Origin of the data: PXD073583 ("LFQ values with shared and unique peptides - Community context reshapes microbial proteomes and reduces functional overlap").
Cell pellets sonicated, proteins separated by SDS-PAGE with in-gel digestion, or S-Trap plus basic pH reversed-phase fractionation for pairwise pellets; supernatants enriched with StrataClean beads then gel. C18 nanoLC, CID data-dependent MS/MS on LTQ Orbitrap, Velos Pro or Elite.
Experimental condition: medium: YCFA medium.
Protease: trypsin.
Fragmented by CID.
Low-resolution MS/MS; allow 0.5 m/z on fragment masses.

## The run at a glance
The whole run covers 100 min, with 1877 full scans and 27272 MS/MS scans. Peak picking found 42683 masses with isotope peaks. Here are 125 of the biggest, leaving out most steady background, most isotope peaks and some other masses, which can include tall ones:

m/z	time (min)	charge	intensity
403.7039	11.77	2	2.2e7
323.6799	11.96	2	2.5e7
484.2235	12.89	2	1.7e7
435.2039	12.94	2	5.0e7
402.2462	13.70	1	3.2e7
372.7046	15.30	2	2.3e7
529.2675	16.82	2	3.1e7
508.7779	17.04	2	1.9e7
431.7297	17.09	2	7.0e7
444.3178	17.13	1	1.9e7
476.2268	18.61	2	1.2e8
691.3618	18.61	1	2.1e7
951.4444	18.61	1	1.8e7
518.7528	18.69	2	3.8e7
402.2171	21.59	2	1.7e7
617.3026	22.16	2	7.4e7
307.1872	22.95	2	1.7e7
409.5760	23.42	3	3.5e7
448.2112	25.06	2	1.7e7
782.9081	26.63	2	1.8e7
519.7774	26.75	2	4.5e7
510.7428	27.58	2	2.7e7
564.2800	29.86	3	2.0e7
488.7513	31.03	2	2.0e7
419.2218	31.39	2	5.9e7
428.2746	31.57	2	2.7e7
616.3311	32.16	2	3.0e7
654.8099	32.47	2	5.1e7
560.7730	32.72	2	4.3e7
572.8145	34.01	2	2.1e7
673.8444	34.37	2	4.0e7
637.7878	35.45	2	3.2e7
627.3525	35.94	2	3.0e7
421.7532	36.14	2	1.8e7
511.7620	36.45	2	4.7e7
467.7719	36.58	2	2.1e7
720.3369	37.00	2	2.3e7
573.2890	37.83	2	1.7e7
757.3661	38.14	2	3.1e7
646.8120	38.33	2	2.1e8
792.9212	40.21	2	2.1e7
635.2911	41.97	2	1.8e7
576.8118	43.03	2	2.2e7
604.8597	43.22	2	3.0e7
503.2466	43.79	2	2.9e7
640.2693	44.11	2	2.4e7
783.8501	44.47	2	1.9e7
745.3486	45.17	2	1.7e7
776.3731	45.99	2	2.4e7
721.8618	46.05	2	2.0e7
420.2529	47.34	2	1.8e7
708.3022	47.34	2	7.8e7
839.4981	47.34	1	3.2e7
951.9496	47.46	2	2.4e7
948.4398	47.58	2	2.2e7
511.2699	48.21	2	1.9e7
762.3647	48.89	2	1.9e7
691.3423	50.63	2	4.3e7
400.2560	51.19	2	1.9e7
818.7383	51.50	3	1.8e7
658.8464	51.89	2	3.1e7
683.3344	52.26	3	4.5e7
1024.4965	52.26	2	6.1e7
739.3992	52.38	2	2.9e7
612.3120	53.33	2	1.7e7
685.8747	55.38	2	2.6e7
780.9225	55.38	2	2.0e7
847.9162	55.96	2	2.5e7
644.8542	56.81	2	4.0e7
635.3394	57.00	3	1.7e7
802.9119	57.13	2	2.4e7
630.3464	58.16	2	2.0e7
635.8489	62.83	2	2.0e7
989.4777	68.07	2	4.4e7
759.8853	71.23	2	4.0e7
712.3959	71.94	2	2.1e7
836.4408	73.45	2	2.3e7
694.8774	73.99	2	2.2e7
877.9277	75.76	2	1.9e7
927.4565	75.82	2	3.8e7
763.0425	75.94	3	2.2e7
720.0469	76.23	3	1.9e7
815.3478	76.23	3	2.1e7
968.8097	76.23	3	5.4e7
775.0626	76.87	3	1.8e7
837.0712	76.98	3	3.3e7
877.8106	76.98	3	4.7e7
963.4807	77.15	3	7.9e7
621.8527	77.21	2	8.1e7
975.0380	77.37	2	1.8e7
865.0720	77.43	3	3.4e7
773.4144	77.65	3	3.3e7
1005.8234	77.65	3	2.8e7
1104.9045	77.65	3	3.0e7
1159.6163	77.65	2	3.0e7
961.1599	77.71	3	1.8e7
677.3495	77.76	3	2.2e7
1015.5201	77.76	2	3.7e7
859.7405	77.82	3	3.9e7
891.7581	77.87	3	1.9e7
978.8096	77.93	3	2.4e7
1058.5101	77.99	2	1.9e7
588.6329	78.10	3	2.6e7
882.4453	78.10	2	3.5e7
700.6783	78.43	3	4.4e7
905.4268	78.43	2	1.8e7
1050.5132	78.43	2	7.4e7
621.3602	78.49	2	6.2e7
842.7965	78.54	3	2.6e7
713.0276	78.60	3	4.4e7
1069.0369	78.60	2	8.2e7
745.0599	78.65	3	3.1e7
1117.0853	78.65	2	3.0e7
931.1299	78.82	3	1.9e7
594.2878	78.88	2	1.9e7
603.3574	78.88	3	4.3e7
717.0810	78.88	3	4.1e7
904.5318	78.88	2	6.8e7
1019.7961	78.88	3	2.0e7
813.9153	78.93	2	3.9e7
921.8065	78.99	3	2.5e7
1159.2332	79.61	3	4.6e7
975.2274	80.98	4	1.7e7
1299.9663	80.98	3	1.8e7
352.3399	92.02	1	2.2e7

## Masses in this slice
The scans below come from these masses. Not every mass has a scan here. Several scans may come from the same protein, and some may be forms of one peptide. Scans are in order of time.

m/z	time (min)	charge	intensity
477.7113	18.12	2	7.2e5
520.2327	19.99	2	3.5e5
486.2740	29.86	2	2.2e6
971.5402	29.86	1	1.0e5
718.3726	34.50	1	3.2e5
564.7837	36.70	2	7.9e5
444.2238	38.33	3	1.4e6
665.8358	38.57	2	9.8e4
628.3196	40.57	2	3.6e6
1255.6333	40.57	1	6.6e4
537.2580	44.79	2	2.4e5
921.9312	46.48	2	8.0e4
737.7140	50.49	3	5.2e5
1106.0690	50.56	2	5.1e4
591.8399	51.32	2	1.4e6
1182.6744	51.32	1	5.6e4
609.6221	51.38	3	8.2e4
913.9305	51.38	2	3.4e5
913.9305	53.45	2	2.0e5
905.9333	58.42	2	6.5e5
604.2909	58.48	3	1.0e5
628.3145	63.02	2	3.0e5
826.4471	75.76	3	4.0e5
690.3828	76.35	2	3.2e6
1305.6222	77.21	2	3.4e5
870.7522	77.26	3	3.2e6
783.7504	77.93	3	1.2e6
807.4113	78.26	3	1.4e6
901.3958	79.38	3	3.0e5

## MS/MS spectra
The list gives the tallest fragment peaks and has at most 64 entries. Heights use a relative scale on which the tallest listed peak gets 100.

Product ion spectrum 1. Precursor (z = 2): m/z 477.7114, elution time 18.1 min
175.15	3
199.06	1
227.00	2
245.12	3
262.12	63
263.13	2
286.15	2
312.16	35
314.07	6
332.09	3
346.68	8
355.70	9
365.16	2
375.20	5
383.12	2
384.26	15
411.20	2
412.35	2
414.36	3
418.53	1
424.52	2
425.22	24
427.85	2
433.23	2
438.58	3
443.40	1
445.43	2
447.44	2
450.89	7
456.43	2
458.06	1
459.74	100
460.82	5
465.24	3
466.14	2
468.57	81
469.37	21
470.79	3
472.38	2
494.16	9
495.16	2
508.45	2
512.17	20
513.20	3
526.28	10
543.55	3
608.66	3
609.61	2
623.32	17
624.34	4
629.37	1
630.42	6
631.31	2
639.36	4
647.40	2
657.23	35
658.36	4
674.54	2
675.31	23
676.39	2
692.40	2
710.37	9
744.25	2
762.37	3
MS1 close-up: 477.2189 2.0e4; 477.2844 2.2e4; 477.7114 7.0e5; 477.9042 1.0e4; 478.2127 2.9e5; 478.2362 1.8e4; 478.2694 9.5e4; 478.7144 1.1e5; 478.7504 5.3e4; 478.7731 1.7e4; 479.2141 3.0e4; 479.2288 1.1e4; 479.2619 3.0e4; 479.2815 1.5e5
Fragment assignments: 175.15 y1 | 262.12 y2 | 425.22 y3 | 526.28 y4 | 623.32 y5 | 312.16 y5^2 | 710.37 y6 | 355.70 y6^2 | 332.09 b3 | 314.07 b3-H2O | 512.17 b5-H2O | 675.31 b6-H2O | 762.37 b7-H2O | 468.57 prec-H2O^2 | 513.20 b5-H2O isotope | 624.34 y5 isotope | 676.39 b6-H2O isotope
Rank 1: EDSPTYSR
Estimated probability: 95%
Not ruled out: none found
Source protein: GMP synthase [glutamine-hydrolyzing] (guaA, A0A1M6A0E2, Butyrivibrio fibrisolvens)

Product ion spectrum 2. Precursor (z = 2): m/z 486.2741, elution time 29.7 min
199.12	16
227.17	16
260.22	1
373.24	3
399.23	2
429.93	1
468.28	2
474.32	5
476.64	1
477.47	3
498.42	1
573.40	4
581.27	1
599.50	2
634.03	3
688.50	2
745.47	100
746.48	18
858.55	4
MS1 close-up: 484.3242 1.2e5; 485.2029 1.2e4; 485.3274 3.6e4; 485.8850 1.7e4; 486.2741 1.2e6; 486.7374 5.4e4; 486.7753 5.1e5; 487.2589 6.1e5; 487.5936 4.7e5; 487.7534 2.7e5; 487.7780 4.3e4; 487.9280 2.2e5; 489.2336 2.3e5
Fragment assignments: 373.24 y3 | 474.32 y4 | 573.40 y5 | 745.47 y7 | 858.55 y8 | 227.17 b2 | 399.23 b4 | 498.42 b5 | 599.50 b6 | 199.12 a2 | 477.47 prec-H2O^2 | 746.48 y7 isotope
Rank 1: IIGDVTPEK
Estimated probability: 99%
Not ruled out: none found
Source protein: GMP synthase [glutamine-hydrolyzing] (guaA, A0A1M6A0E2, Butyrivibrio fibrisolvens)

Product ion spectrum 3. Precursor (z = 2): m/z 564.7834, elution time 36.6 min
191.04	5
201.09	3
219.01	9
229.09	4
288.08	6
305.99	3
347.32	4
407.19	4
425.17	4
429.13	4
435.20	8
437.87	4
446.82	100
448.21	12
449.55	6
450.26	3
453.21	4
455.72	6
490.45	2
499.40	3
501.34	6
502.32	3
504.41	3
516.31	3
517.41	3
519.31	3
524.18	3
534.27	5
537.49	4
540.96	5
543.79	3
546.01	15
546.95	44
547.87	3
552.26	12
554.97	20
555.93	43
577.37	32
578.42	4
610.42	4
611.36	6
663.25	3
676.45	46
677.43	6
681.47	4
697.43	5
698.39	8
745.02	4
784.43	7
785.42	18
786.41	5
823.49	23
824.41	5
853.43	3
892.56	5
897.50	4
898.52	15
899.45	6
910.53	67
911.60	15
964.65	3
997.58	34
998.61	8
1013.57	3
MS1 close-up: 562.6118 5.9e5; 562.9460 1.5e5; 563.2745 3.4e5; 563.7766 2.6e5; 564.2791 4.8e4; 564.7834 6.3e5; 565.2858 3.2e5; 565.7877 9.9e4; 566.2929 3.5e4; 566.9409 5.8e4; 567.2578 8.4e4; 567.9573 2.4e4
Fragment assignments: 347.32 y3 | 448.21 y4 | 577.37 y5 | 676.45 y6 | 823.49 y7 | 910.53 y8 | 997.58 y9 | 219.01 b2 | 453.21 b4 | 552.26 b5 | 681.47 b6 | 892.56 y8-H2O | 446.82 y8-H2O^2 | 201.09 b2-H2O | 288.08 b3-H2O | 435.20 b4-H2O | 534.27 b5-H2O | 663.25 b6-H2O | 191.04 a2 | 425.17 a4 | 555.93 prec-H2O^2 | 578.42 y5 isotope | 677.43 y6 isotope | 824.41 y7 isotope | 911.60 y8 isotope | 998.61 y9 isotope
Rank 1: MSSFVETTVK
Estimated probability: 99%
Not ruled out: none found
Source protein: GMP synthase [glutamine-hydrolyzing] (guaA, A0A1M6A0E2, Butyrivibrio fibrisolvens)

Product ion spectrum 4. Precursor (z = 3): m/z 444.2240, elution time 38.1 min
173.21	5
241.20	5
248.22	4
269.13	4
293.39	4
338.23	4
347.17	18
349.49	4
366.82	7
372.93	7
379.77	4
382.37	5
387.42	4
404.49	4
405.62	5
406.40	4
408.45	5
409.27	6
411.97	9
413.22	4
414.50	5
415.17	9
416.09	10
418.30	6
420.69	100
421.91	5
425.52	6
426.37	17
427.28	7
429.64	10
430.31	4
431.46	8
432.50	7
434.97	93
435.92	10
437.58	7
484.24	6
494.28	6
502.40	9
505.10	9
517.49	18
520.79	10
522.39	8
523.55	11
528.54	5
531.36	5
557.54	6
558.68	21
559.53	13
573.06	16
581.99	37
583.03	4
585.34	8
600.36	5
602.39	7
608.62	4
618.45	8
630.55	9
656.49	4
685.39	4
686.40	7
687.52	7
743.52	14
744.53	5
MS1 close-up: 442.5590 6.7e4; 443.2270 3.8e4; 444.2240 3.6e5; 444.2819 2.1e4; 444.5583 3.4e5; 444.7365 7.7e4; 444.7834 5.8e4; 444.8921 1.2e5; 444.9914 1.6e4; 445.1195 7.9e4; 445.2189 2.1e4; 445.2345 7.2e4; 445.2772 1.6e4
Fragment assignments: 413.22 y3 | 585.34 y5 | 517.49 y9^2 | 581.99 y10^2 | 630.55 y11^2 | 420.69 y11^3 | 502.40 b5 | 415.17 y7^2 or b8-H2O^2
Rank 1: APEGFMITAHTR
Estimated probability: 90%
Not ruled out: none found
Source protein: GMP synthase [glutamine-hydrolyzing] (guaA, A0A1M6A0E2, Butyrivibrio fibrisolvens)

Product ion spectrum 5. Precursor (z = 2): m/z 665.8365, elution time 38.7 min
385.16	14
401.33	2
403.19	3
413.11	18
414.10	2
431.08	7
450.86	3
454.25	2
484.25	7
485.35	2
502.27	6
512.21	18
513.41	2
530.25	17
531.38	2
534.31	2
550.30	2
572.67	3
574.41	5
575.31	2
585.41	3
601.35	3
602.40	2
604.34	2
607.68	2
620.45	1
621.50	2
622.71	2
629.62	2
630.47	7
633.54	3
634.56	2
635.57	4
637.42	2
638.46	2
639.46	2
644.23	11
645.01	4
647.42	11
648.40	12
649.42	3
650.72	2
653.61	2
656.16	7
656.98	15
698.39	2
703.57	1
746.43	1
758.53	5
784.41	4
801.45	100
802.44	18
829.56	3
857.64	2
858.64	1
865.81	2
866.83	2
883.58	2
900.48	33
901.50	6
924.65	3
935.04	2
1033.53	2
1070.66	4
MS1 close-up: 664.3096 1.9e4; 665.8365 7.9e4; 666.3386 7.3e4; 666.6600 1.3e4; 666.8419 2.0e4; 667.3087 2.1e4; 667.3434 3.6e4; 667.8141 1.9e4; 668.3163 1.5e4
The same neutral mass as scan 4, in a different charge state. The peaks in common include that scan's b5, y3, y5 and y11^2.
Fragment assignments: 413.11 y3 | 585.41 y5 | 698.39 y6 | 630.47 y11^2 | 502.27 b5 | 900.48 b9-H2O | 656.98 prec-H2O^2 | 414.10 y3 isotope | 901.50 b9-H2O isotope
Rank 1: APEGFMITAHTR
Estimated probability: 90%
Not ruled out: none found
Source protein: GMP synthase [glutamine-hydrolyzing] (guaA, A0A1M6A0E2, Butyrivibrio fibrisolvens)

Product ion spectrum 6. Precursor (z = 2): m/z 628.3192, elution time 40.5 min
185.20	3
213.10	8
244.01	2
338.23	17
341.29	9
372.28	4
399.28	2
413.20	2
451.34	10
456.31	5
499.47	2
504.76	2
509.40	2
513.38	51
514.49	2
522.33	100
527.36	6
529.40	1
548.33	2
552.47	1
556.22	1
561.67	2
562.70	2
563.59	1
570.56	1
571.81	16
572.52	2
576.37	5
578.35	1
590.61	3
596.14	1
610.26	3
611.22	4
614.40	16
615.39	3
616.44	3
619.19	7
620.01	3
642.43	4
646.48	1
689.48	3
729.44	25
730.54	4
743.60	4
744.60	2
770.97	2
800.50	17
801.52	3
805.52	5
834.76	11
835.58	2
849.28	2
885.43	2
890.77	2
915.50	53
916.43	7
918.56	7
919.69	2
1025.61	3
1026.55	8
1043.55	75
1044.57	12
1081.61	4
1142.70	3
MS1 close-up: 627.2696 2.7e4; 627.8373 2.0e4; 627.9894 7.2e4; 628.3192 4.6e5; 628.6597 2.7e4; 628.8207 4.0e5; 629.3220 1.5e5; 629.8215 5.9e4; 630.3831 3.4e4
Fragment assignments: 338.23 y2 | 451.34 y3 | 614.40 y4 | 729.44 y5 | 800.50 y6 | 915.50 y7 | 1043.55 y8 | 522.33 y8^2 | 1142.70 y9 | 571.81 y9^2 | 213.10 b2 | 341.29 b3 | 456.31 b4 | 527.36 b5 | 642.43 b6 | 805.52 b7 | 918.56 b8 | 1081.61 b9 | 1025.61 y8-H2O | 1026.55 y8-NH3 | 513.38 y8-H2O^2 | 185.20 a2 | 615.39 y4 isotope | 730.54 y5 isotope | 801.52 y6 isotope | 916.43 y7 isotope | 919.69 b8 isotope | 1044.57 y8 isotope
Rank 1: IVQDADYIYR
Estimated probability: 99%
Not ruled out: none found
Source protein: GMP synthase [glutamine-hydrolyzing] (guaA, A0A1M6A0E2, Butyrivibrio fibrisolvens)

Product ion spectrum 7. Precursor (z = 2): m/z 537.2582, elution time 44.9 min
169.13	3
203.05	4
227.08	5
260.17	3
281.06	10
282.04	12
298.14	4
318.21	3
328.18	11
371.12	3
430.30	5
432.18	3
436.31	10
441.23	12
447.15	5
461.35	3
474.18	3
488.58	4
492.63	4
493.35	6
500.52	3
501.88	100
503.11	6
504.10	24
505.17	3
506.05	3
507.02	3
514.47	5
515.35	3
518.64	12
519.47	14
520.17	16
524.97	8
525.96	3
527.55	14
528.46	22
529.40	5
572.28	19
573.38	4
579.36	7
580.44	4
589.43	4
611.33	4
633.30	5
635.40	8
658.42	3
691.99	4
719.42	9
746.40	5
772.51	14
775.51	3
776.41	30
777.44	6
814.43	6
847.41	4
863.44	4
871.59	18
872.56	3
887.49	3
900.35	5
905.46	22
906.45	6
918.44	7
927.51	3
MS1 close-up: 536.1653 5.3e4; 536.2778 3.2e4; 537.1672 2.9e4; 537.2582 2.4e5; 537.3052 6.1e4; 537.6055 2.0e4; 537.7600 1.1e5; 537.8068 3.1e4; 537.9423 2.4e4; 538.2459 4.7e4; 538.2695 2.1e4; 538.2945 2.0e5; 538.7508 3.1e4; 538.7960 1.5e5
Against scan 5, the neutral mass is about 257.16 Da lighter. Shifted by that mass, divided by the ion's charge: scan 5's y5 to 328.18 (y3 here), y6 to 441.23 (y4 here), y11^2 to 501.88 (y9^2 here).
Fragment assignments: 227.08 y2 | 328.18 y3 | 441.23 y4 | 572.28 y5 | 719.42 y6 | 776.41 y7 | 905.46 y8 | 501.88 y9^2 | 169.13 b2 | 298.14 b3 | 633.30 b6 | 746.40 b7 | 847.41 b8 | 918.44 b9 | 887.49 y8-H2O | 900.35 b9-H2O | 528.46 prec-H2O^2 | 573.38 y5 isotope | 777.44 y7 isotope | 906.45 y8 isotope
Rank 1: APEGFMITAH
Estimated probability: 99%
Not ruled out: none found
Source protein: GMP synthase [glutamine-hydrolyzing] (guaA, A0A1M6A0E2, Butyrivibrio fibrisolvens)

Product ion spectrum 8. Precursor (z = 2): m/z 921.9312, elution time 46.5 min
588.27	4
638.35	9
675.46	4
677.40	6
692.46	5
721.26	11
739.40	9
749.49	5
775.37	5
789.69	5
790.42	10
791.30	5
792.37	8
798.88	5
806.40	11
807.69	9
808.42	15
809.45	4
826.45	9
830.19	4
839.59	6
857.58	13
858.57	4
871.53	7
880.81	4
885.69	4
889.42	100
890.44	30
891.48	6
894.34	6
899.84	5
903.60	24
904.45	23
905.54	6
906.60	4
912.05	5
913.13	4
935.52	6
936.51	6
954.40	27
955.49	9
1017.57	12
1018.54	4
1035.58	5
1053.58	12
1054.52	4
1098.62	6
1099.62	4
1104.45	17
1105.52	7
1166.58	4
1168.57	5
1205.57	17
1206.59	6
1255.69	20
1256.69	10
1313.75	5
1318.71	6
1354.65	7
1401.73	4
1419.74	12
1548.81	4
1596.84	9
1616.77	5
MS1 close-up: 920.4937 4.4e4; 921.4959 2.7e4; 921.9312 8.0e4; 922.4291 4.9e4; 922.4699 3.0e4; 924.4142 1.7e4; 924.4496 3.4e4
Fragment assignments: 792.37 y7 | 889.42 y8 | 1017.57 y9 | 1104.45 y10 | 1318.71 y12 | 1596.84 y14 | 798.88 y14^2 | 739.40 b6 | 826.45 b7 | 954.40 b8 | 1419.74 b13 | 1548.81 b14 | 677.40 y6-H2O | 721.26 b6-H2O | 808.42 b7-H2O | 936.51 b8-H2O | 1401.73 b13-H2O | 638.35 b5 or y5 | 1205.57 y11 or b11 | 809.45 b7-H2O isotope | 890.44 y8 isotope | 955.49 b8 isotope | 1018.54 y9 isotope | 1105.52 y10 isotope
Rank 1: VM[Oxidation]YDLTSKPPGTIEM[Oxidation]E
Estimated probability: 99%
Not ruled out: none found
Source protein: GMP synthase [glutamine-hydrolyzing] (guaA, A0A1M6A0E2, Butyrivibrio fibrisolvens)

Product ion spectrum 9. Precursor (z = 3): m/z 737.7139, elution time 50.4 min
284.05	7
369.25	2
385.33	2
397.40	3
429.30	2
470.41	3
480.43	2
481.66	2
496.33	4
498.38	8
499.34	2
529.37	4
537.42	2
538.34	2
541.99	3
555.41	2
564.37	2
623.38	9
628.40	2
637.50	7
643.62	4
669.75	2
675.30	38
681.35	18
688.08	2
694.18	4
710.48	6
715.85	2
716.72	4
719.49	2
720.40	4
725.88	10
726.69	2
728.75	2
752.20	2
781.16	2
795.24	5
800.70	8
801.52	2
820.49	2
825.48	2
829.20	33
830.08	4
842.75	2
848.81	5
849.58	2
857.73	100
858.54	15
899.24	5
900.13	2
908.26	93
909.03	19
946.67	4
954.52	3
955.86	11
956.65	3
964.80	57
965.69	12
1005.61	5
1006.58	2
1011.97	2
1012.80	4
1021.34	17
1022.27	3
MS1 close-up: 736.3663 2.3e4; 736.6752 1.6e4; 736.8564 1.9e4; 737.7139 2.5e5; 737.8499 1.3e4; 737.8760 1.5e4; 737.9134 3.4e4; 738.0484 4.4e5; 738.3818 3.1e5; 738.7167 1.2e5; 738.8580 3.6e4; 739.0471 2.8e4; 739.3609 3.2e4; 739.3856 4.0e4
Fragment assignments: 623.38 y5 | 710.48 y6 | 825.48 y7 | 954.52 y8 | 800.70 y14^2 | 829.20 y15^2 | 857.73 y16^2 | 908.26 y17^2 | 964.80 y18^2 | 1021.34 y19^2 | 397.40 b4 | 498.38 b5 | 694.18 b14^2 | 675.30 y19-H2O^3 | 480.43 b5-H2O | 537.42 b6-H2O | 681.35 y19^3 or a8 | 955.86 y18-H2O^2 or y18-NH3^2 | 499.34 b5 isotope
Rank 1: GIILTGGPASVYKEDSPTYSR
Estimated probability: 99%
Not ruled out: none found
Source protein: GMP synthase [glutamine-hydrolyzing] (guaA, A0A1M6A0E2, Butyrivibrio fibrisolvens)

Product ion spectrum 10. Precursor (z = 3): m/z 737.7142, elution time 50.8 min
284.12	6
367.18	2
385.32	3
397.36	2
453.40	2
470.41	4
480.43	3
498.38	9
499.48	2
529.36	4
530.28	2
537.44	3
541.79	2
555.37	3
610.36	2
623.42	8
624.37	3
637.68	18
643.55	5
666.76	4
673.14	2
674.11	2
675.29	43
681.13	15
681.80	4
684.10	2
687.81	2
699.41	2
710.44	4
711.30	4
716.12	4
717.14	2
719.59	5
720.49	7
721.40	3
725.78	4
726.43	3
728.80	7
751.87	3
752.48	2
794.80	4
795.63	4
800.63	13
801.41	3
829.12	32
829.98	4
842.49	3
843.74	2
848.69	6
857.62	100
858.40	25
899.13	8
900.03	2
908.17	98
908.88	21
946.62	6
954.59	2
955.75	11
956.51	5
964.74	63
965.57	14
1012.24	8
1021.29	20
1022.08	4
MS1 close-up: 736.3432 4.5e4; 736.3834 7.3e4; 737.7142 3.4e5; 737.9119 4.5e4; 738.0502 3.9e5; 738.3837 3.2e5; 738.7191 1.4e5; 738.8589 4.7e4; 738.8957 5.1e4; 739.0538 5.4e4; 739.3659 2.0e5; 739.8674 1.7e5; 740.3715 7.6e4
The same precursor as scan 9 and at about the same time. Shared peaks include scan 9's y6, y8, y14^2, y15^2, y16^2, y17^2, y18^2 and y19^2.
Fragment assignments: 710.44 y6 | 954.59 y8 | 673.14 y11^2 | 800.63 y14^2 | 829.12 y15^2 | 857.62 y16^2 | 908.17 y17^2 | 964.74 y18^2 | 1021.29 y19^2 | 681.13 y19^3 | 284.12 b3 | 498.38 b5 | 555.37 b6 | 955.75 y18-H2O^2 | 1012.24 y19-H2O^2 | 675.29 y19-H2O^3 | 480.43 b5-H2O | 537.44 b6-H2O | 623.42 y5 or y10^2 | 499.48 b5 isotope
Rank 1: GIILTGGPASVYKEDSPTYSR
Estimated probability: 99%
Not ruled out: none found
Source protein: GMP synthase [glutamine-hydrolyzing] (guaA, A0A1M6A0E2, Butyrivibrio fibrisolvens)

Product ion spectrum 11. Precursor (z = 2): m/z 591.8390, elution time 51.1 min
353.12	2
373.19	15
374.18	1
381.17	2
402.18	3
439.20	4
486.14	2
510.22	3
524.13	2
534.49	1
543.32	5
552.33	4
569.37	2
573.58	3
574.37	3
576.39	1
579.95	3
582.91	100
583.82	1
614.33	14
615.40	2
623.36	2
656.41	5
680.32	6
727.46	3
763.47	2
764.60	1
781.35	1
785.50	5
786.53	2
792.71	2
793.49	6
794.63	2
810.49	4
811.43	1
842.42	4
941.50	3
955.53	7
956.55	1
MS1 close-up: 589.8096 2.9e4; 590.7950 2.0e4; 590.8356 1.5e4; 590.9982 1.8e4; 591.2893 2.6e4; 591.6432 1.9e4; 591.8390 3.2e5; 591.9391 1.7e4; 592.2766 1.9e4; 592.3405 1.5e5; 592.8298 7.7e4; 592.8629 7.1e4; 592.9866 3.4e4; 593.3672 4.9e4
Fragment assignments: 373.19 y3 | 543.32 y5 | 656.41 y6 | 785.50 y7 | 955.53 y9 | 810.49 b8 | 510.22 b5-NH3 | 623.36 b6-NH3 | 680.32 b7-NH3 | 793.49 b8-NH3 | 582.91 prec-H2O^2 | 374.18 y3 isotope | 786.53 y7 isotope | 794.63 b8-NH3 isotope | 811.43 b8 isotope | 956.55 y9 isotope
Rank 1: QVGLELGIPEK
Estimated probability: 99%
Not ruled out: none found
Source protein: GMP synthase [glutamine-hydrolyzing] (guaA, A0A1M6A0E2, Butyrivibrio fibrisolvens)

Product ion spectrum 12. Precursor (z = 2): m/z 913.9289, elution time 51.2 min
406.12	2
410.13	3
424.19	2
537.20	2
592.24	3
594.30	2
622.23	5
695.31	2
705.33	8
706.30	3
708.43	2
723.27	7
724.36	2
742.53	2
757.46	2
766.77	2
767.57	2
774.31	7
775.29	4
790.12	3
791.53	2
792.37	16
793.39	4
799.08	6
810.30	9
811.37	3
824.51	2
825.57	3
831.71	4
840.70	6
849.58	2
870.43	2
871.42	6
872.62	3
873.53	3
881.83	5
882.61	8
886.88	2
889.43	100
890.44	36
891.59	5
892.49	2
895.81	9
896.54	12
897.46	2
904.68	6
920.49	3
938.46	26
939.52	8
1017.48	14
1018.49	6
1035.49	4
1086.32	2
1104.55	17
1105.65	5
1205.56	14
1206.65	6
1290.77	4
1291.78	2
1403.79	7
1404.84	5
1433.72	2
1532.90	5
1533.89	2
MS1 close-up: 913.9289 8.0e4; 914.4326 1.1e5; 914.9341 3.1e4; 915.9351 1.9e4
Relative to scan 8, the neutral mass is about 16.00 Da lighter. The peaks in common include that scan's y8, y9 and y10. Moved by the same mass: scan 8's b6 to 723.27, b7 to 810.30, b8 to 938.46, b13 to 1403.79, b14 to 1532.90.
Fragment assignments: 424.19 y3 | 537.20 y4 | 889.43 y8 | 1017.48 y9 | 1104.55 y10 | 1205.56 y11 | 1433.72 y13 | 622.23 b5 | 723.27 b6 | 810.30 b7 | 938.46 b8 | 1035.49 b9 | 1290.77 b12 | 1403.79 b13 | 1532.90 b14 | 406.12 y3-H2O | 774.31 y7-H2O | 871.42 y8-H2O | 705.33 b6-H2O | 920.49 b8-H2O | 594.30 a5 | 792.37 y7 or b7-H2O | 724.36 b6 isotope | 811.37 b7 isotope | 872.62 y8-H2O isotope | 890.44 y8 isotope | 939.52 b8 isotope | 1105.65 y10 isotope | 1206.65 y11 isotope | 1291.78 b12 isotope | 1404.84 b13 isotope | 1533.89 b14 isotope
Rank 1: VMYDLTSKPPGTIEM[Oxidation]E
Estimated probability: 99%
Not ruled out: none found
Source protein: GMP synthase [glutamine-hydrolyzing] (guaA, A0A1M6A0E2, Butyrivibrio fibrisolvens)

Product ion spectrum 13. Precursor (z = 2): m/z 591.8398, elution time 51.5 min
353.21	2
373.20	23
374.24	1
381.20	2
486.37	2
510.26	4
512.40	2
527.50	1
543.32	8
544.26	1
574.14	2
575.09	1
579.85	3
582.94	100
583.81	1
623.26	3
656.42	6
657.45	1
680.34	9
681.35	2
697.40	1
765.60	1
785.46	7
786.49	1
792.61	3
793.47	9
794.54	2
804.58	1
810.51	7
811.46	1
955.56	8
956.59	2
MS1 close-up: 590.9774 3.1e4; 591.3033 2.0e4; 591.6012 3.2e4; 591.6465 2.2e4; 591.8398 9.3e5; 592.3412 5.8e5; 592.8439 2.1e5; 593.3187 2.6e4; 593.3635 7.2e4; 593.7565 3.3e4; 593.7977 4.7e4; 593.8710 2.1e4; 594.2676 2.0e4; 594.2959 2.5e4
Same precursor as scan 11 and at about the same time. Shared peaks include scan 11's b8, y3, y5, y6, y7 and y9.
Fragment assignments: 373.20 y3 | 486.37 y4 | 543.32 y5 | 656.42 y6 | 785.46 y7 | 955.56 y9 | 697.40 b7 | 810.51 b8 | 381.20 b4-NH3 | 510.26 b5-NH3 | 623.26 b6-NH3 | 680.34 b7-NH3 | 792.61 b8-H2O | 793.47 b8-NH3 | 582.94 prec-H2O^2 | 374.24 y3 isotope | 544.26 y5 isotope | 657.45 y6 isotope | 681.35 b7-NH3 isotope | 786.49 y7 isotope | 794.54 b8-NH3 isotope | 811.46 b8 isotope | 956.59 y9 isotope
Rank 1: QVGLELGIPEK
Estimated probability: 99%
Not ruled out: none found
Source protein: GMP synthase [glutamine-hydrolyzing] (guaA, A0A1M6A0E2, Butyrivibrio fibrisolvens)

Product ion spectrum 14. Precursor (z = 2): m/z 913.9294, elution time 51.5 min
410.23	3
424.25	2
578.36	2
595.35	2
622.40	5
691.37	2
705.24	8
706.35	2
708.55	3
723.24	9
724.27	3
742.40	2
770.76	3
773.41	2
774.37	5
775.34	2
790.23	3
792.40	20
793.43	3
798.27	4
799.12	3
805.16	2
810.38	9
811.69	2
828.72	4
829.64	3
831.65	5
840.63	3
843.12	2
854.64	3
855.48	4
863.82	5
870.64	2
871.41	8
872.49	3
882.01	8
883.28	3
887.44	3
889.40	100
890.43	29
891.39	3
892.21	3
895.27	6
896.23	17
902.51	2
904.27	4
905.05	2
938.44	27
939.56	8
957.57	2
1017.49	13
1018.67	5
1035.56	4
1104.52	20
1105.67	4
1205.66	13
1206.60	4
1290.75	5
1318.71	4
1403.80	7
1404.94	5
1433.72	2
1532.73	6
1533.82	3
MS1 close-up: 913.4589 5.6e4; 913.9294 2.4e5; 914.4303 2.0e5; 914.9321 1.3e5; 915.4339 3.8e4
The same precursor as scan 12 and at about the same time. Shared peaks include that scan's b13, b14, y3, y8, y9, y10, y11 and y13.
Fragment assignments: 424.25 y3 | 889.40 y8 | 1017.49 y9 | 1104.52 y10 | 1205.66 y11 | 1318.71 y12 | 1433.72 y13 | 622.40 b5 | 723.24 b6 | 810.38 b7 | 938.44 b8 | 1035.56 b9 | 1290.75 b12 | 1403.80 b13 | 1532.73 b14 | 774.37 y7-H2O | 871.41 y8-H2O | 705.24 b6-H2O | 792.40 y7 or b7-H2O | 724.27 b6 isotope | 872.49 y8-H2O isotope | 890.43 y8 isotope | 939.56 b8 isotope | 1018.67 y9 isotope | 1105.67 y10 isotope | 1206.60 y11 isotope | 1404.94 b13 isotope | 1533.82 b14 isotope
Rank 1: VMYDLTSKPPGTIEM[Oxidation]E
Estimated probability: 99%
Not ruled out: none found
Source protein: GMP synthase [glutamine-hydrolyzing] (guaA, A0A1M6A0E2, Butyrivibrio fibrisolvens)

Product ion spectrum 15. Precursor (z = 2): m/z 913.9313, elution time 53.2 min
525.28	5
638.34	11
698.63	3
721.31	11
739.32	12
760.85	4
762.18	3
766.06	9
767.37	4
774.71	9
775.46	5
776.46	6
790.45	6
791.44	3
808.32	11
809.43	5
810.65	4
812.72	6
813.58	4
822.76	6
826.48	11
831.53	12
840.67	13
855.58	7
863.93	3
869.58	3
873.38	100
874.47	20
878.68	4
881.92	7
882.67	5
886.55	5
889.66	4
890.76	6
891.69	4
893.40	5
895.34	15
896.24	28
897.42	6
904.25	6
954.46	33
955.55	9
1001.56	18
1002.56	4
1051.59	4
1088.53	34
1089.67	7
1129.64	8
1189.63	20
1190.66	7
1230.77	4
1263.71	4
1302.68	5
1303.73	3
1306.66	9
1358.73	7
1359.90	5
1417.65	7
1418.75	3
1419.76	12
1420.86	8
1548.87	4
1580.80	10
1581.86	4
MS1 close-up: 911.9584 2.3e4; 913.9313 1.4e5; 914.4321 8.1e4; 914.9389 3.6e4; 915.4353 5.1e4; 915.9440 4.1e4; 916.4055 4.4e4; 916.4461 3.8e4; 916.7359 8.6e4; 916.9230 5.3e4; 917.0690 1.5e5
Against scan 8, the neutral mass is about 16.00 Da lighter. Shared peaks include scan 8's b6, b7, b8, b13 and b14. Shifted by that mass: that scan's y7 to 776.46, y8 to 873.38, y9 to 1001.56, y10 to 1088.53, y12 to 1302.68.
Fragment assignments: 776.46 y7 | 873.38 y8 | 1001.56 y9 | 1088.53 y10 | 1189.63 y11 | 1302.68 y12 | 1417.65 y13 | 1580.80 y14 | 525.28 b4 | 638.34 b5 | 739.32 b6 | 826.48 b7 | 954.46 b8 | 1051.59 b9 | 1306.66 b12 | 1419.76 b13 | 1548.87 b14 | 840.67 b15^2 | 721.31 b6-H2O | 808.32 b7-H2O | 766.06 b14-H2O^2 | 831.53 b15-H2O^2 | 809.43 b7-H2O isotope | 874.47 y8 isotope | 955.55 b8 isotope | 1002.56 y9 isotope | 1089.67 y10 isotope | 1190.66 y11 isotope | 1303.73 y12 isotope | 1418.75 y13 isotope | 1420.86 b13 isotope | 1581.86 y14 isotope
Rank 1: VM[Oxidation]YDLTSKPPGTIEME
Estimated probability: 99%
Not ruled out: none found
Source protein: GMP synthase [glutamine-hydrolyzing] (guaA, A0A1M6A0E2, Butyrivibrio fibrisolvens)

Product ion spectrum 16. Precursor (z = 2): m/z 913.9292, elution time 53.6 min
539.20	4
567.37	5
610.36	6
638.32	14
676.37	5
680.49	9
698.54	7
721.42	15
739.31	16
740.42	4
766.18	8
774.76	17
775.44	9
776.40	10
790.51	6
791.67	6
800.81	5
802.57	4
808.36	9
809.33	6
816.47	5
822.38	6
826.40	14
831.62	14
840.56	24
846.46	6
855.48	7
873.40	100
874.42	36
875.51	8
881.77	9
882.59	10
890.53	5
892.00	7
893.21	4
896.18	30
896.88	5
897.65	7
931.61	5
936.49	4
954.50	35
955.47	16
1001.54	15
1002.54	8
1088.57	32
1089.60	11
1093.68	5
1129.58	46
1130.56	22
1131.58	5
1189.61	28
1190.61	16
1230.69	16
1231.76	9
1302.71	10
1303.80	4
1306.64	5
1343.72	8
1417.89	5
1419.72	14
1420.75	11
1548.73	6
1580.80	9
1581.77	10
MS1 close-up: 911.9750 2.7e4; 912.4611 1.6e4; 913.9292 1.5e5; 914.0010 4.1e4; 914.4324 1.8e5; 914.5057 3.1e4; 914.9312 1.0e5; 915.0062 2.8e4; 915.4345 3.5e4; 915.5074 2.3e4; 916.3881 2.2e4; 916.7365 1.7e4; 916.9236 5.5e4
The same precursor as scan 15 and at about the same time. Recurring here: that scan's b15^2, y7, y8, y9, y10, y11, y12 and y14.
Fragment assignments: 776.40 y7 | 873.40 y8 | 1001.54 y9 | 1088.57 y10 | 1189.61 y11 | 1302.71 y12 | 1580.80 y14 | 638.32 b5 | 739.31 b6 | 826.40 b7 | 954.50 b8 | 1306.64 b12 | 1419.72 b13 | 1548.73 b14 | 840.56 b15^2 | 721.42 b6-H2O | 808.36 b7-H2O | 936.49 b8-H2O | 610.36 a5 | 740.42 b6 isotope | 874.42 y8 isotope | 955.47 b8 isotope | 1002.54 y9 isotope | 1089.60 y10 isotope | 1190.61 y11 isotope | 1303.80 y12 isotope | 1420.75 b13 isotope | 1581.77 y14 isotope
Rank 1: VM[Oxidation]YDLTSKPPGTIEME
Estimated probability: 99%
Not ruled out: none found
Source protein: GMP synthase [glutamine-hydrolyzing] (guaA, A0A1M6A0E2, Butyrivibrio fibrisolvens)

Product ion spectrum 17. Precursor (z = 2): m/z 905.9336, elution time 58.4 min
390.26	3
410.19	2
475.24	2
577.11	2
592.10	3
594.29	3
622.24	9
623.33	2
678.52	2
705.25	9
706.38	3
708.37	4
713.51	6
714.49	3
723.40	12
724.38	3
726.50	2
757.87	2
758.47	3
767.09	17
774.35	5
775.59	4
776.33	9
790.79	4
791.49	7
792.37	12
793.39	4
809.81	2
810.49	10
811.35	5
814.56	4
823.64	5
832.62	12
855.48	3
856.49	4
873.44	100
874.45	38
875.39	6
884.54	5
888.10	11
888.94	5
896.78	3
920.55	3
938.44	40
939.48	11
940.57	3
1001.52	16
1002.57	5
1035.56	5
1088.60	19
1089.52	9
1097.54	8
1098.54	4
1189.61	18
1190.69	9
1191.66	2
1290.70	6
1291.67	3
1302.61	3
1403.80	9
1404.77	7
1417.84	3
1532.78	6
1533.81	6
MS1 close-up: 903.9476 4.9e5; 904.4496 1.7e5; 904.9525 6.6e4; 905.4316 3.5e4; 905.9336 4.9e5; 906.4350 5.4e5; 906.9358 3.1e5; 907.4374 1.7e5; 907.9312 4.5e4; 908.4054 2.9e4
Compared with scan 12, the neutral mass is about 15.99 Da lighter. Shared peaks include scan 12's b6, b7, b8, b9, b12, b13 and b14. Moved by the same mass: that scan's y8 to 873.44, y9 to 1001.52, y10 to 1088.60, y13 to 1417.84.
Fragment assignments: 776.33 y7 | 873.44 y8 | 1001.52 y9 | 1088.60 y10 | 1302.61 y12 | 1417.84 y13 | 723.40 b6 | 810.49 b7 | 938.44 b8 | 1035.56 b9 | 1290.70 b12 | 1403.80 b13 | 1532.78 b14 | 767.09 b14^2 | 832.62 b15^2 | 855.48 y8-H2O | 705.25 b6-H2O | 792.37 b7-H2O | 920.55 b8-H2O | 594.29 a5 | 622.24 y5 or b5 | 1189.61 y11 or b11 | 724.38 b6 isotope | 811.35 b7 isotope | 874.45 y8 isotope | 939.48 b8 isotope | 1002.57 y9 isotope | 1089.52 y10 isotope | 1291.67 b12 isotope | 1404.77 b13 isotope | 1533.81 b14 isotope
Rank 1: VMYDLTSKPPGTIEME
Estimated probability: 99%
Not ruled out: none found
Source protein: GMP synthase [glutamine-hydrolyzing] (guaA, A0A1M6A0E2, Butyrivibrio fibrisolvens)

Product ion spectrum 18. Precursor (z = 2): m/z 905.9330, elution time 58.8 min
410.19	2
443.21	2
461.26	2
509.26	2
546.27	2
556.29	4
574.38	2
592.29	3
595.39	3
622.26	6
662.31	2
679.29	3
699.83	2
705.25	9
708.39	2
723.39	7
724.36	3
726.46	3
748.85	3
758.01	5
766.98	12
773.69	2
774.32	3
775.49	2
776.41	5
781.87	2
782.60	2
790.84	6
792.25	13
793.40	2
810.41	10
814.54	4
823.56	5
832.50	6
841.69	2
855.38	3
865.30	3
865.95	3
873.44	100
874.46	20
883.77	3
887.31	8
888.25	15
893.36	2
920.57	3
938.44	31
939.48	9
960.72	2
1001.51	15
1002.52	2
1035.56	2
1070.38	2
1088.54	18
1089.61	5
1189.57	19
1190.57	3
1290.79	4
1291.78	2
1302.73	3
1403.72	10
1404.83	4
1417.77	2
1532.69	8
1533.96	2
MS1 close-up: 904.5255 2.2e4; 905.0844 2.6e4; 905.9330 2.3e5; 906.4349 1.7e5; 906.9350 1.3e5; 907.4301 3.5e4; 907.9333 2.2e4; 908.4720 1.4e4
Same precursor as scan 17 and at about the same time. The peaks in common include that scan's b13, b14, b14^2, y7, y8, y9, y10 and y12.
Fragment assignments: 679.29 y6 | 776.41 y7 | 873.44 y8 | 1001.51 y9 | 1088.54 y10 | 1302.73 y12 | 790.84 y14^2 | 509.26 b4 | 723.39 b6 | 810.41 b7 | 938.44 b8 | 1035.56 b9 | 1290.79 b12 | 1403.72 b13 | 1532.69 b14 | 766.98 b14^2 | 855.38 y8-H2O | 705.25 b6-H2O | 792.25 b7-H2O | 920.57 b8-H2O | 1189.57 y11 or b11 | 724.36 b6 isotope | 793.40 b7-H2O isotope | 874.46 y8 isotope | 939.48 b8 isotope | 1002.52 y9 isotope | 1089.61 y10 isotope | 1291.78 b12 isotope | 1404.83 b13 isotope
Rank 1: VMYDLTSKPPGTIEME
Estimated probability: 99%
Not ruled out: none found
Source protein: GMP synthase [glutamine-hydrolyzing] (guaA, A0A1M6A0E2, Butyrivibrio fibrisolvens)

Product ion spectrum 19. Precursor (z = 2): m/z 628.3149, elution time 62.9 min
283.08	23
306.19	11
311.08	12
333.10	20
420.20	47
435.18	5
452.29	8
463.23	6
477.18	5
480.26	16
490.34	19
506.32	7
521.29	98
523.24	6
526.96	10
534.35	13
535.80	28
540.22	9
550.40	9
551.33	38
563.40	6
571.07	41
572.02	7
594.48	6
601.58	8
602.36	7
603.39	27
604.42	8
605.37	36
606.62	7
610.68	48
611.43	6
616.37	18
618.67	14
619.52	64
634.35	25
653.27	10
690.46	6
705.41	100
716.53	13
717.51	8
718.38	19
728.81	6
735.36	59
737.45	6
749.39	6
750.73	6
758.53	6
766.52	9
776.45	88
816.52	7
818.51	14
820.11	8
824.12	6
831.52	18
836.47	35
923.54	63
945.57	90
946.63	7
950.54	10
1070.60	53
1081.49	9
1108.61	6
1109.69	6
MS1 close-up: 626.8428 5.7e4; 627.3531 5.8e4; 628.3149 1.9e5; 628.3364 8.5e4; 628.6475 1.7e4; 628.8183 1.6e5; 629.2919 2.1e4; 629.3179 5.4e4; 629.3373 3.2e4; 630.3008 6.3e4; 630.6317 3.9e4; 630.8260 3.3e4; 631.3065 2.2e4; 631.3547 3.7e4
Fragment assignments: 306.19 y2 | 420.20 y3 | 521.29 y4 | 634.35 y5 | 705.41 y6 | 776.45 y7 | 923.54 y8 | 1070.60 y9 | 535.80 y9^2 | 333.10 b3 | 480.26 b4 | 551.33 b5 | 735.36 b7 | 836.47 b8 | 950.54 b9 | 1081.49 b10 | 616.37 y5-H2O | 758.53 y7-H2O | 526.96 y9-H2O^2 | 463.23 b4-NH3 | 534.35 b5-NH3 | 718.38 b7-NH3 | 818.51 b8-H2O | 452.29 a4 | 523.24 a5 | 619.52 prec-H2O^2
Rank 1: GQFFAALTNMR
Estimated probability: 99%
Not ruled out: none found
Source protein: GMP synthase [glutamine-hydrolyzing] (guaA, A0A1M6A0E2, Butyrivibrio fibrisolvens)

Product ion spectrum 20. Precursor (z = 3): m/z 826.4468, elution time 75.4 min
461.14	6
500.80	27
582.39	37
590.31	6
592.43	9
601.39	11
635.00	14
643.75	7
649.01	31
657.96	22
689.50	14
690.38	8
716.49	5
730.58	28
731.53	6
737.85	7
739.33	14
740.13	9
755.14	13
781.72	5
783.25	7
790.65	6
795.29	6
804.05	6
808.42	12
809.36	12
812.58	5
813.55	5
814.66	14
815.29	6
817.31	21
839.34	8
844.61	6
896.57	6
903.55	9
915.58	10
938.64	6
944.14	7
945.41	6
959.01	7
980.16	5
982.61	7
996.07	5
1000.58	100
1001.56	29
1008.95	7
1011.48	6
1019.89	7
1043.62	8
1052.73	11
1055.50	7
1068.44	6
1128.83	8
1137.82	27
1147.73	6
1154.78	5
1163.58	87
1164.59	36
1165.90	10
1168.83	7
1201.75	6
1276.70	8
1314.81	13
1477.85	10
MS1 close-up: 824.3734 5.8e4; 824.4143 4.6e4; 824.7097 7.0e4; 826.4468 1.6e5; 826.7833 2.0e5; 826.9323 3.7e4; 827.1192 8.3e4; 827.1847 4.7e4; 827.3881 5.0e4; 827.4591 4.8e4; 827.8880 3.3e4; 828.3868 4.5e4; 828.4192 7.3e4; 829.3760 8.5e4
Fragment assignments: 590.31 y6 | 903.55 y9 | 1000.58 y10 | 500.80 y10^2 | 1163.58 y11 | 582.39 y11^2 | 1276.70 y12 | 817.31 y16^2 | 844.61 b8 | 915.58 b9 | 1043.62 b10 | 1201.75 b12 | 601.39 b12^2 | 1314.81 b13 | 657.96 b13^2 | 1477.85 b14 | 739.33 b14^2 | 1052.73 b20^2 | 1137.82 b22^2 | 982.61 y10-H2O | 808.42 y16-H2O^2 | 938.64 y18-H2O^2 | 996.07 y19-H2O^2 | 592.43 b12-H2O^2 | 649.01 b13-H2O^2 | 730.58 b14-H2O^2 | 1128.83 b22-H2O^2 | 689.50 y7 or y13^2 | 1001.56 y10 isotope | 1164.59 y11 isotope
Rank 1: KIGAVDFLAQGTIYPDVVESGIGK
Estimated probability: 99%
Not ruled out: none found
Source protein: GMP synthase [glutamine-hydrolyzing] (guaA, A0A1M6A0E2, Butyrivibrio fibrisolvens)

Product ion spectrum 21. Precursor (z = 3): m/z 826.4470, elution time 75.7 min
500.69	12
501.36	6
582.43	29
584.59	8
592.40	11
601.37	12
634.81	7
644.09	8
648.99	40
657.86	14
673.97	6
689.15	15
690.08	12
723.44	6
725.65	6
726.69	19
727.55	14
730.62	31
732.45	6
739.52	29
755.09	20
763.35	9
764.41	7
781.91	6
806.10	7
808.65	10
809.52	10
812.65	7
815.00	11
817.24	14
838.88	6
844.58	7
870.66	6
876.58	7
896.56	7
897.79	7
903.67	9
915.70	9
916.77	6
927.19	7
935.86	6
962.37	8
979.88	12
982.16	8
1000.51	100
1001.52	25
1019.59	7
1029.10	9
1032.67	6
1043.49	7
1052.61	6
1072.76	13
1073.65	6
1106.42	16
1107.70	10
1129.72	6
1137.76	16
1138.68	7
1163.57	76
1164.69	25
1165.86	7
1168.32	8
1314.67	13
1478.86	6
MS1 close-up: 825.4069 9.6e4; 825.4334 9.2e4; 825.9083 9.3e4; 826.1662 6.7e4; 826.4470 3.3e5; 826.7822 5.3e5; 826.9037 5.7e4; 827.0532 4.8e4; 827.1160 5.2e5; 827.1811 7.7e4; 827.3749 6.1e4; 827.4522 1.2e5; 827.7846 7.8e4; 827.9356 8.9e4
The same precursor as scan 20 and at about the same time. The peaks in common include scan 20's b20^2, b22^2, y9, y10, y10^2, y11, y11^2 and y16^2.
Fragment assignments: 903.67 y9 | 1000.51 y10 | 500.69 y10^2 | 1163.57 y11 | 582.43 y11^2 | 781.91 y15^2 | 817.24 y16^2 | 844.58 b8 | 915.70 b9 | 601.37 b12^2 | 1314.67 b13 | 657.86 b13^2 | 739.52 b14^2 | 1052.61 b20^2 | 1137.76 b22^2 | 592.40 b12-H2O^2 | 648.99 b13-H2O^2 | 730.62 b14-H2O^2 | 689.15 y7 or y13^2 | 916.77 b9 isotope | 1001.52 y10 isotope | 1164.69 y11 isotope
Rank 1: KIGAVDFLAQGTIYPDVVESGIGK
Estimated probability: 99%
Not ruled out: none found
Source protein: GMP synthase [glutamine-hydrolyzing] (guaA, A0A1M6A0E2, Butyrivibrio fibrisolvens)

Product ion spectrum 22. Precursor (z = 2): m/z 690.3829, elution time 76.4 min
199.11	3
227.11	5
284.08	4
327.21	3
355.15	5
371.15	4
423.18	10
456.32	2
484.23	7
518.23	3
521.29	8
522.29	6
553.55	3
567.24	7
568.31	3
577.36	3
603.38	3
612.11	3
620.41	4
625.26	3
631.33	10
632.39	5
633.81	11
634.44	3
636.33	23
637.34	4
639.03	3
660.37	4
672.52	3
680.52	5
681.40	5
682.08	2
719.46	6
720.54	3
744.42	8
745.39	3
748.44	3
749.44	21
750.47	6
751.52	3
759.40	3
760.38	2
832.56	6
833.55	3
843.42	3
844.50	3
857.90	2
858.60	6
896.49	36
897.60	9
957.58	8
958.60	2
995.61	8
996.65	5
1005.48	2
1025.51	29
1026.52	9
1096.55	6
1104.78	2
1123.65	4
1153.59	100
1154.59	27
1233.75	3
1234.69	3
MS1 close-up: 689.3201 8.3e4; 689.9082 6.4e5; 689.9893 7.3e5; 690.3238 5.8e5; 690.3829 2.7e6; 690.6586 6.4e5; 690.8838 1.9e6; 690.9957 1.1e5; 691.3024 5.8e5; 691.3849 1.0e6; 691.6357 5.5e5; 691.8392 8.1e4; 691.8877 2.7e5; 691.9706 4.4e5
Fragment assignments: 423.18 y3 | 522.29 y4 | 636.33 y5 | 749.44 y6 | 896.49 y7 | 1025.51 y8 | 1096.55 y9 | 1153.59 y10 | 577.36 y10^2 | 633.81 y11^2 | 227.11 b2 | 355.15 b4 | 484.23 b5 | 631.33 b6 | 744.42 b7 | 858.60 b8 | 957.58 b9 | 1233.75 b11 | 199.11 a2 | 327.21 a4 | 456.32 a5 | 603.38 a6 | 681.40 prec-H2O^2 | 632.39 b6 isotope | 637.34 y5 isotope | 745.39 b7 isotope | 750.47 y6 isotope | 897.60 y7 isotope | 958.60 b9 isotope | 1026.52 y8 isotope | 1154.59 y10 isotope | 1234.69 b11 isotope
Rank 1: IIGAEFINVFEK
Estimated probability: 99%
Not ruled out: none found
Source protein: GMP synthase [glutamine-hydrolyzing] (guaA, A0A1M6A0E2, Butyrivibrio fibrisolvens)

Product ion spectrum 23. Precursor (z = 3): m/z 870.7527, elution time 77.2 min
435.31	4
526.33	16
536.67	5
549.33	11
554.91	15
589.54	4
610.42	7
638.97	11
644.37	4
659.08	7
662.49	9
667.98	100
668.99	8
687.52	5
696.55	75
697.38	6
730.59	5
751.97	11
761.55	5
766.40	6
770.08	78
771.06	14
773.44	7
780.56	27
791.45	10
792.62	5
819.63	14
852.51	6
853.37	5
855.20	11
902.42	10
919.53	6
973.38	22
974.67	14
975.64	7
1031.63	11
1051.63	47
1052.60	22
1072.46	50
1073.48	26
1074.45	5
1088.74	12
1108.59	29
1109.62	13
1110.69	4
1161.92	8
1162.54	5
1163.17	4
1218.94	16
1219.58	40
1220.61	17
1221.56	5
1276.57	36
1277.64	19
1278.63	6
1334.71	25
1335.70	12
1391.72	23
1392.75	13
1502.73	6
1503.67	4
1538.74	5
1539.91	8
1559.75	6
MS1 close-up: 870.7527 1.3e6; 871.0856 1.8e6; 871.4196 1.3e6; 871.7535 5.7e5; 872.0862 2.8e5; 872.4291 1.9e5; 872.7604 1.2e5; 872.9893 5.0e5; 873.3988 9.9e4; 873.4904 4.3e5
Fragment assignments: 435.31 y3 | 549.33 y4 | 662.49 y5 | 791.45 y6 | 1051.63 y8 | 526.33 y8^2 | 1108.59 y9 | 554.91 y9^2 | 1334.71 y11 | 667.98 y11^2 | 1391.72 y12 | 696.55 y12^2 | 1538.74 y13 | 770.08 y13^2 | 819.63 y14^2 | 855.20 y15^2 | 919.53 y16^2 | 902.42 b8 | 973.38 b9 | 1072.46 b10 | 536.67 b10^2 | 1219.58 b11 | 610.42 b11^2 | 1276.57 b12 | 638.97 b12^2 | 1502.73 b14 | 751.97 b14^2 | 1559.75 b15 | 780.56 b15^2 | 1031.63 b19^2 | 1088.74 b20^2 | 1161.92 b21^2 | 1218.94 b22^2 | 644.37 y5-H2O | 792.62 y6 isotope | 1052.60 y8 isotope | 1073.48 b10 isotope | 1109.62 y9 isotope | 1277.64 b12 isotope | 1335.70 y11 isotope | 1392.75 y12 isotope | 1503.67 b14 isotope
Rank 1: KDEGDEVEAVFGPEGPYELNFIR
Estimated probability: 99%
Not ruled out: none found
Source protein: GMP synthase [glutamine-hydrolyzing] (guaA, A0A1M6A0E2, Butyrivibrio fibrisolvens)

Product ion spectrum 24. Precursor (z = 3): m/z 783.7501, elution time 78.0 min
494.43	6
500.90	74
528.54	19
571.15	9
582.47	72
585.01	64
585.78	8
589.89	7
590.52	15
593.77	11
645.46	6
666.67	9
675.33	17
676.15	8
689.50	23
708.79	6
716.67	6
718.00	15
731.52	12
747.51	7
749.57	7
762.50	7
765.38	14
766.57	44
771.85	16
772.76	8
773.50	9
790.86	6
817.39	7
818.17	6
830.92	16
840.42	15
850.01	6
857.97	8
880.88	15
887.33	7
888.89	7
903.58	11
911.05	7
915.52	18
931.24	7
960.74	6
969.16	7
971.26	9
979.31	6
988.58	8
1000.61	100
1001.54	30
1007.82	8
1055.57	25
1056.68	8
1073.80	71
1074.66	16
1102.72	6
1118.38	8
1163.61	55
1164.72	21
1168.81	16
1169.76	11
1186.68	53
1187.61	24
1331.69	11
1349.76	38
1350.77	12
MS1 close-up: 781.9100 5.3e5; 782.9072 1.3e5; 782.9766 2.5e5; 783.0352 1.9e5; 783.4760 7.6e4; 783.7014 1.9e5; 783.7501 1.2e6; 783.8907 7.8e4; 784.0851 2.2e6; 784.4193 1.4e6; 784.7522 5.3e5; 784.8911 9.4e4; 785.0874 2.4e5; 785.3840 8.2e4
Relative to scan 20, this peptide measures about 128.09 Da lighter. Shared peaks include scan 20's y6, y9, y10, y10^2, y11, y11^2 and y16^2. Shifted by that mass, divided by the ion's charge: that scan's b10 to 915.52 (b9 here), b13 to 1186.68 (b12 here), b13^2 to 593.77 (b12^2 here), b14 to 1349.76 (b13 here), b14^2 to 675.33 (b13^2 here).
Fragment assignments: 590.52 y6 | 903.58 y9 | 1000.61 y10 | 500.90 y10^2 | 1163.61 y11 | 582.47 y11^2 | 718.00 y14^2 | 817.39 y16^2 | 915.52 b9 | 1186.68 b12 | 593.77 b12^2 | 1349.76 b13 | 675.33 b13^2 | 830.92 b16^2 | 880.88 b17^2 | 988.58 b19^2 | 1073.80 b21^2 | 1055.57 b11-H2O | 528.54 b11-H2O^2 | 585.01 b12-H2O^2 | 689.50 y7 or y13^2 | 1001.54 y10 isotope | 1056.68 b11-H2O isotope | 1164.72 y11 isotope | 1187.61 b12 isotope | 1350.77 b13 isotope
Rank 1: IGAVDFLAQGTIYPDVVESGIGK
Estimated probability: 90%
Not ruled out: none found
Source protein: GMP synthase [glutamine-hydrolyzing] (guaA, A0A1M6A0E2, Butyrivibrio fibrisolvens)

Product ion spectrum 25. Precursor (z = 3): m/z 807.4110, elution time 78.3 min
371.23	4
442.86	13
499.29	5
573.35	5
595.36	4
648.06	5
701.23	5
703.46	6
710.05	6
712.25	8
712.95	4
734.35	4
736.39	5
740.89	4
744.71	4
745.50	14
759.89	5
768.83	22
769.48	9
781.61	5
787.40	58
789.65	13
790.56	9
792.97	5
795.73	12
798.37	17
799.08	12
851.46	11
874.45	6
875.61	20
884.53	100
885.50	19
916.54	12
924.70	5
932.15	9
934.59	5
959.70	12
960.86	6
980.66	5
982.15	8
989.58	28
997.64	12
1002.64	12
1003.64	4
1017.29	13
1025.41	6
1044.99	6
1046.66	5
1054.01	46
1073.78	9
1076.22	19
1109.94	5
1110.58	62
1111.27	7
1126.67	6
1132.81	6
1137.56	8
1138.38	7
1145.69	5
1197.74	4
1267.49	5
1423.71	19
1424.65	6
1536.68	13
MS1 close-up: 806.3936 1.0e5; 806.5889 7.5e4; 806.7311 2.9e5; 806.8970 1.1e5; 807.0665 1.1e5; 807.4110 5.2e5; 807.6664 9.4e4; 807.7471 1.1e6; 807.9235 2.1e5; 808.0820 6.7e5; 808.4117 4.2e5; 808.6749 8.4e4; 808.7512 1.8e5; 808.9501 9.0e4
Fragment assignments: 787.40 y6 | 884.53 y7 | 442.86 y7^2 | 997.64 y8 | 499.29 y8^2 | 1126.67 y9 | 1197.74 y10 | 924.70 y16^2 | 982.15 y17^2 | 1076.22 y19^2 | 1132.81 y20^2 | 573.35 b6 | 851.46 b8 | 648.06 b13^2 | 1423.71 b14 | 712.25 b14^2 | 1536.68 b15 | 768.83 b15^2 | 1017.29 b19^2 | 1073.78 b20^2 | 1137.56 b21^2 | 980.66 y8-NH3 | 759.89 b15-H2O^2 | 885.50 y7 isotope | 1424.65 b14 isotope
Rank 1: GVITSDFMTAEAAEIPWNVLQK
Estimated probability: 99%
Not ruled out: none found
Source protein: GMP synthase [glutamine-hydrolyzing] (guaA, A0A1M6A0E2, Butyrivibrio fibrisolvens)

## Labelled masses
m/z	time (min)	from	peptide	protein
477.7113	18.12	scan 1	EDSPTYSR	guaA
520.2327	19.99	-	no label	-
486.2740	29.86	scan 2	IIGDVTPEK	guaA
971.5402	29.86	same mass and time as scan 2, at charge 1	IIGDVTPEK	guaA
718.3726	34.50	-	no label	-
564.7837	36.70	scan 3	MSSFVETTVK	guaA
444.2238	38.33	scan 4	APEGFMITAHTR	guaA
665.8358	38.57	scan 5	APEGFMITAHTR	guaA
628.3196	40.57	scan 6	IVQDADYIYR	guaA
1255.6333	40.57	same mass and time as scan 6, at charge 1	IVQDADYIYR	guaA
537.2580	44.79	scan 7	APEGFMITAH	guaA
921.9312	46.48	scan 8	VM[Oxidation]YDLTSKPPGTIEM[Oxidation]E	guaA
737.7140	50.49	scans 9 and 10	GIILTGGPASVYKEDSPTYSR	guaA
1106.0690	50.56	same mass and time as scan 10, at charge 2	GIILTGGPASVYKEDSPTYSR	guaA
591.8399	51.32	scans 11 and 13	QVGLELGIPEK	guaA
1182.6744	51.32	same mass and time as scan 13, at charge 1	QVGLELGIPEK	guaA
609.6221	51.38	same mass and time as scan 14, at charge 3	VMYDLTSKPPGTIEM[Oxidation]E	guaA
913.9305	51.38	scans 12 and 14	VMYDLTSKPPGTIEM[Oxidation]E	guaA
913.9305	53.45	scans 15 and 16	VM[Oxidation]YDLTSKPPGTIEME	guaA
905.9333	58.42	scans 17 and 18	VMYDLTSKPPGTIEME	guaA
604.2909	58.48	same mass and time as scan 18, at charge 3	VMYDLTSKPPGTIEME	guaA
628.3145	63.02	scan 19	GQFFAALTNMR	guaA
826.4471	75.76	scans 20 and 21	KIGAVDFLAQGTIYPDVVESGIGK	guaA
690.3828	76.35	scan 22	IIGAEFINVFEK	guaA
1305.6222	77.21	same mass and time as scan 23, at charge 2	KDEGDEVEAVFGPEGPYELNFIR	guaA
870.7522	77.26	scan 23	KDEGDEVEAVFGPEGPYELNFIR	guaA
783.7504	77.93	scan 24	IGAVDFLAQGTIYPDVVESGIGK	guaA
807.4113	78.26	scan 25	GVITSDFMTAEAAEIPWNVLQK	guaA
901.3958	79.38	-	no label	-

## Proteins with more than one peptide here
- Scans 1, 2, 3, 4, 5, 6, 7, 8, 9, 10, 11, 12, 13, 14, 15, 16, 17, 18, 19, 20, 21, 22, 23, 24 and 25: 15 peptides of GMP synthase [glutamine-hydrolyzing] (guaA, A0A1M6A0E2, Butyrivibrio fibrisolvens). These scans cover residues 49-69, 143-154, 203-212, 260-282, 305-316, 320-343, 379-389, 405-413, 416-425, 438-448, 467-488 and 503-518 of its 518 residues.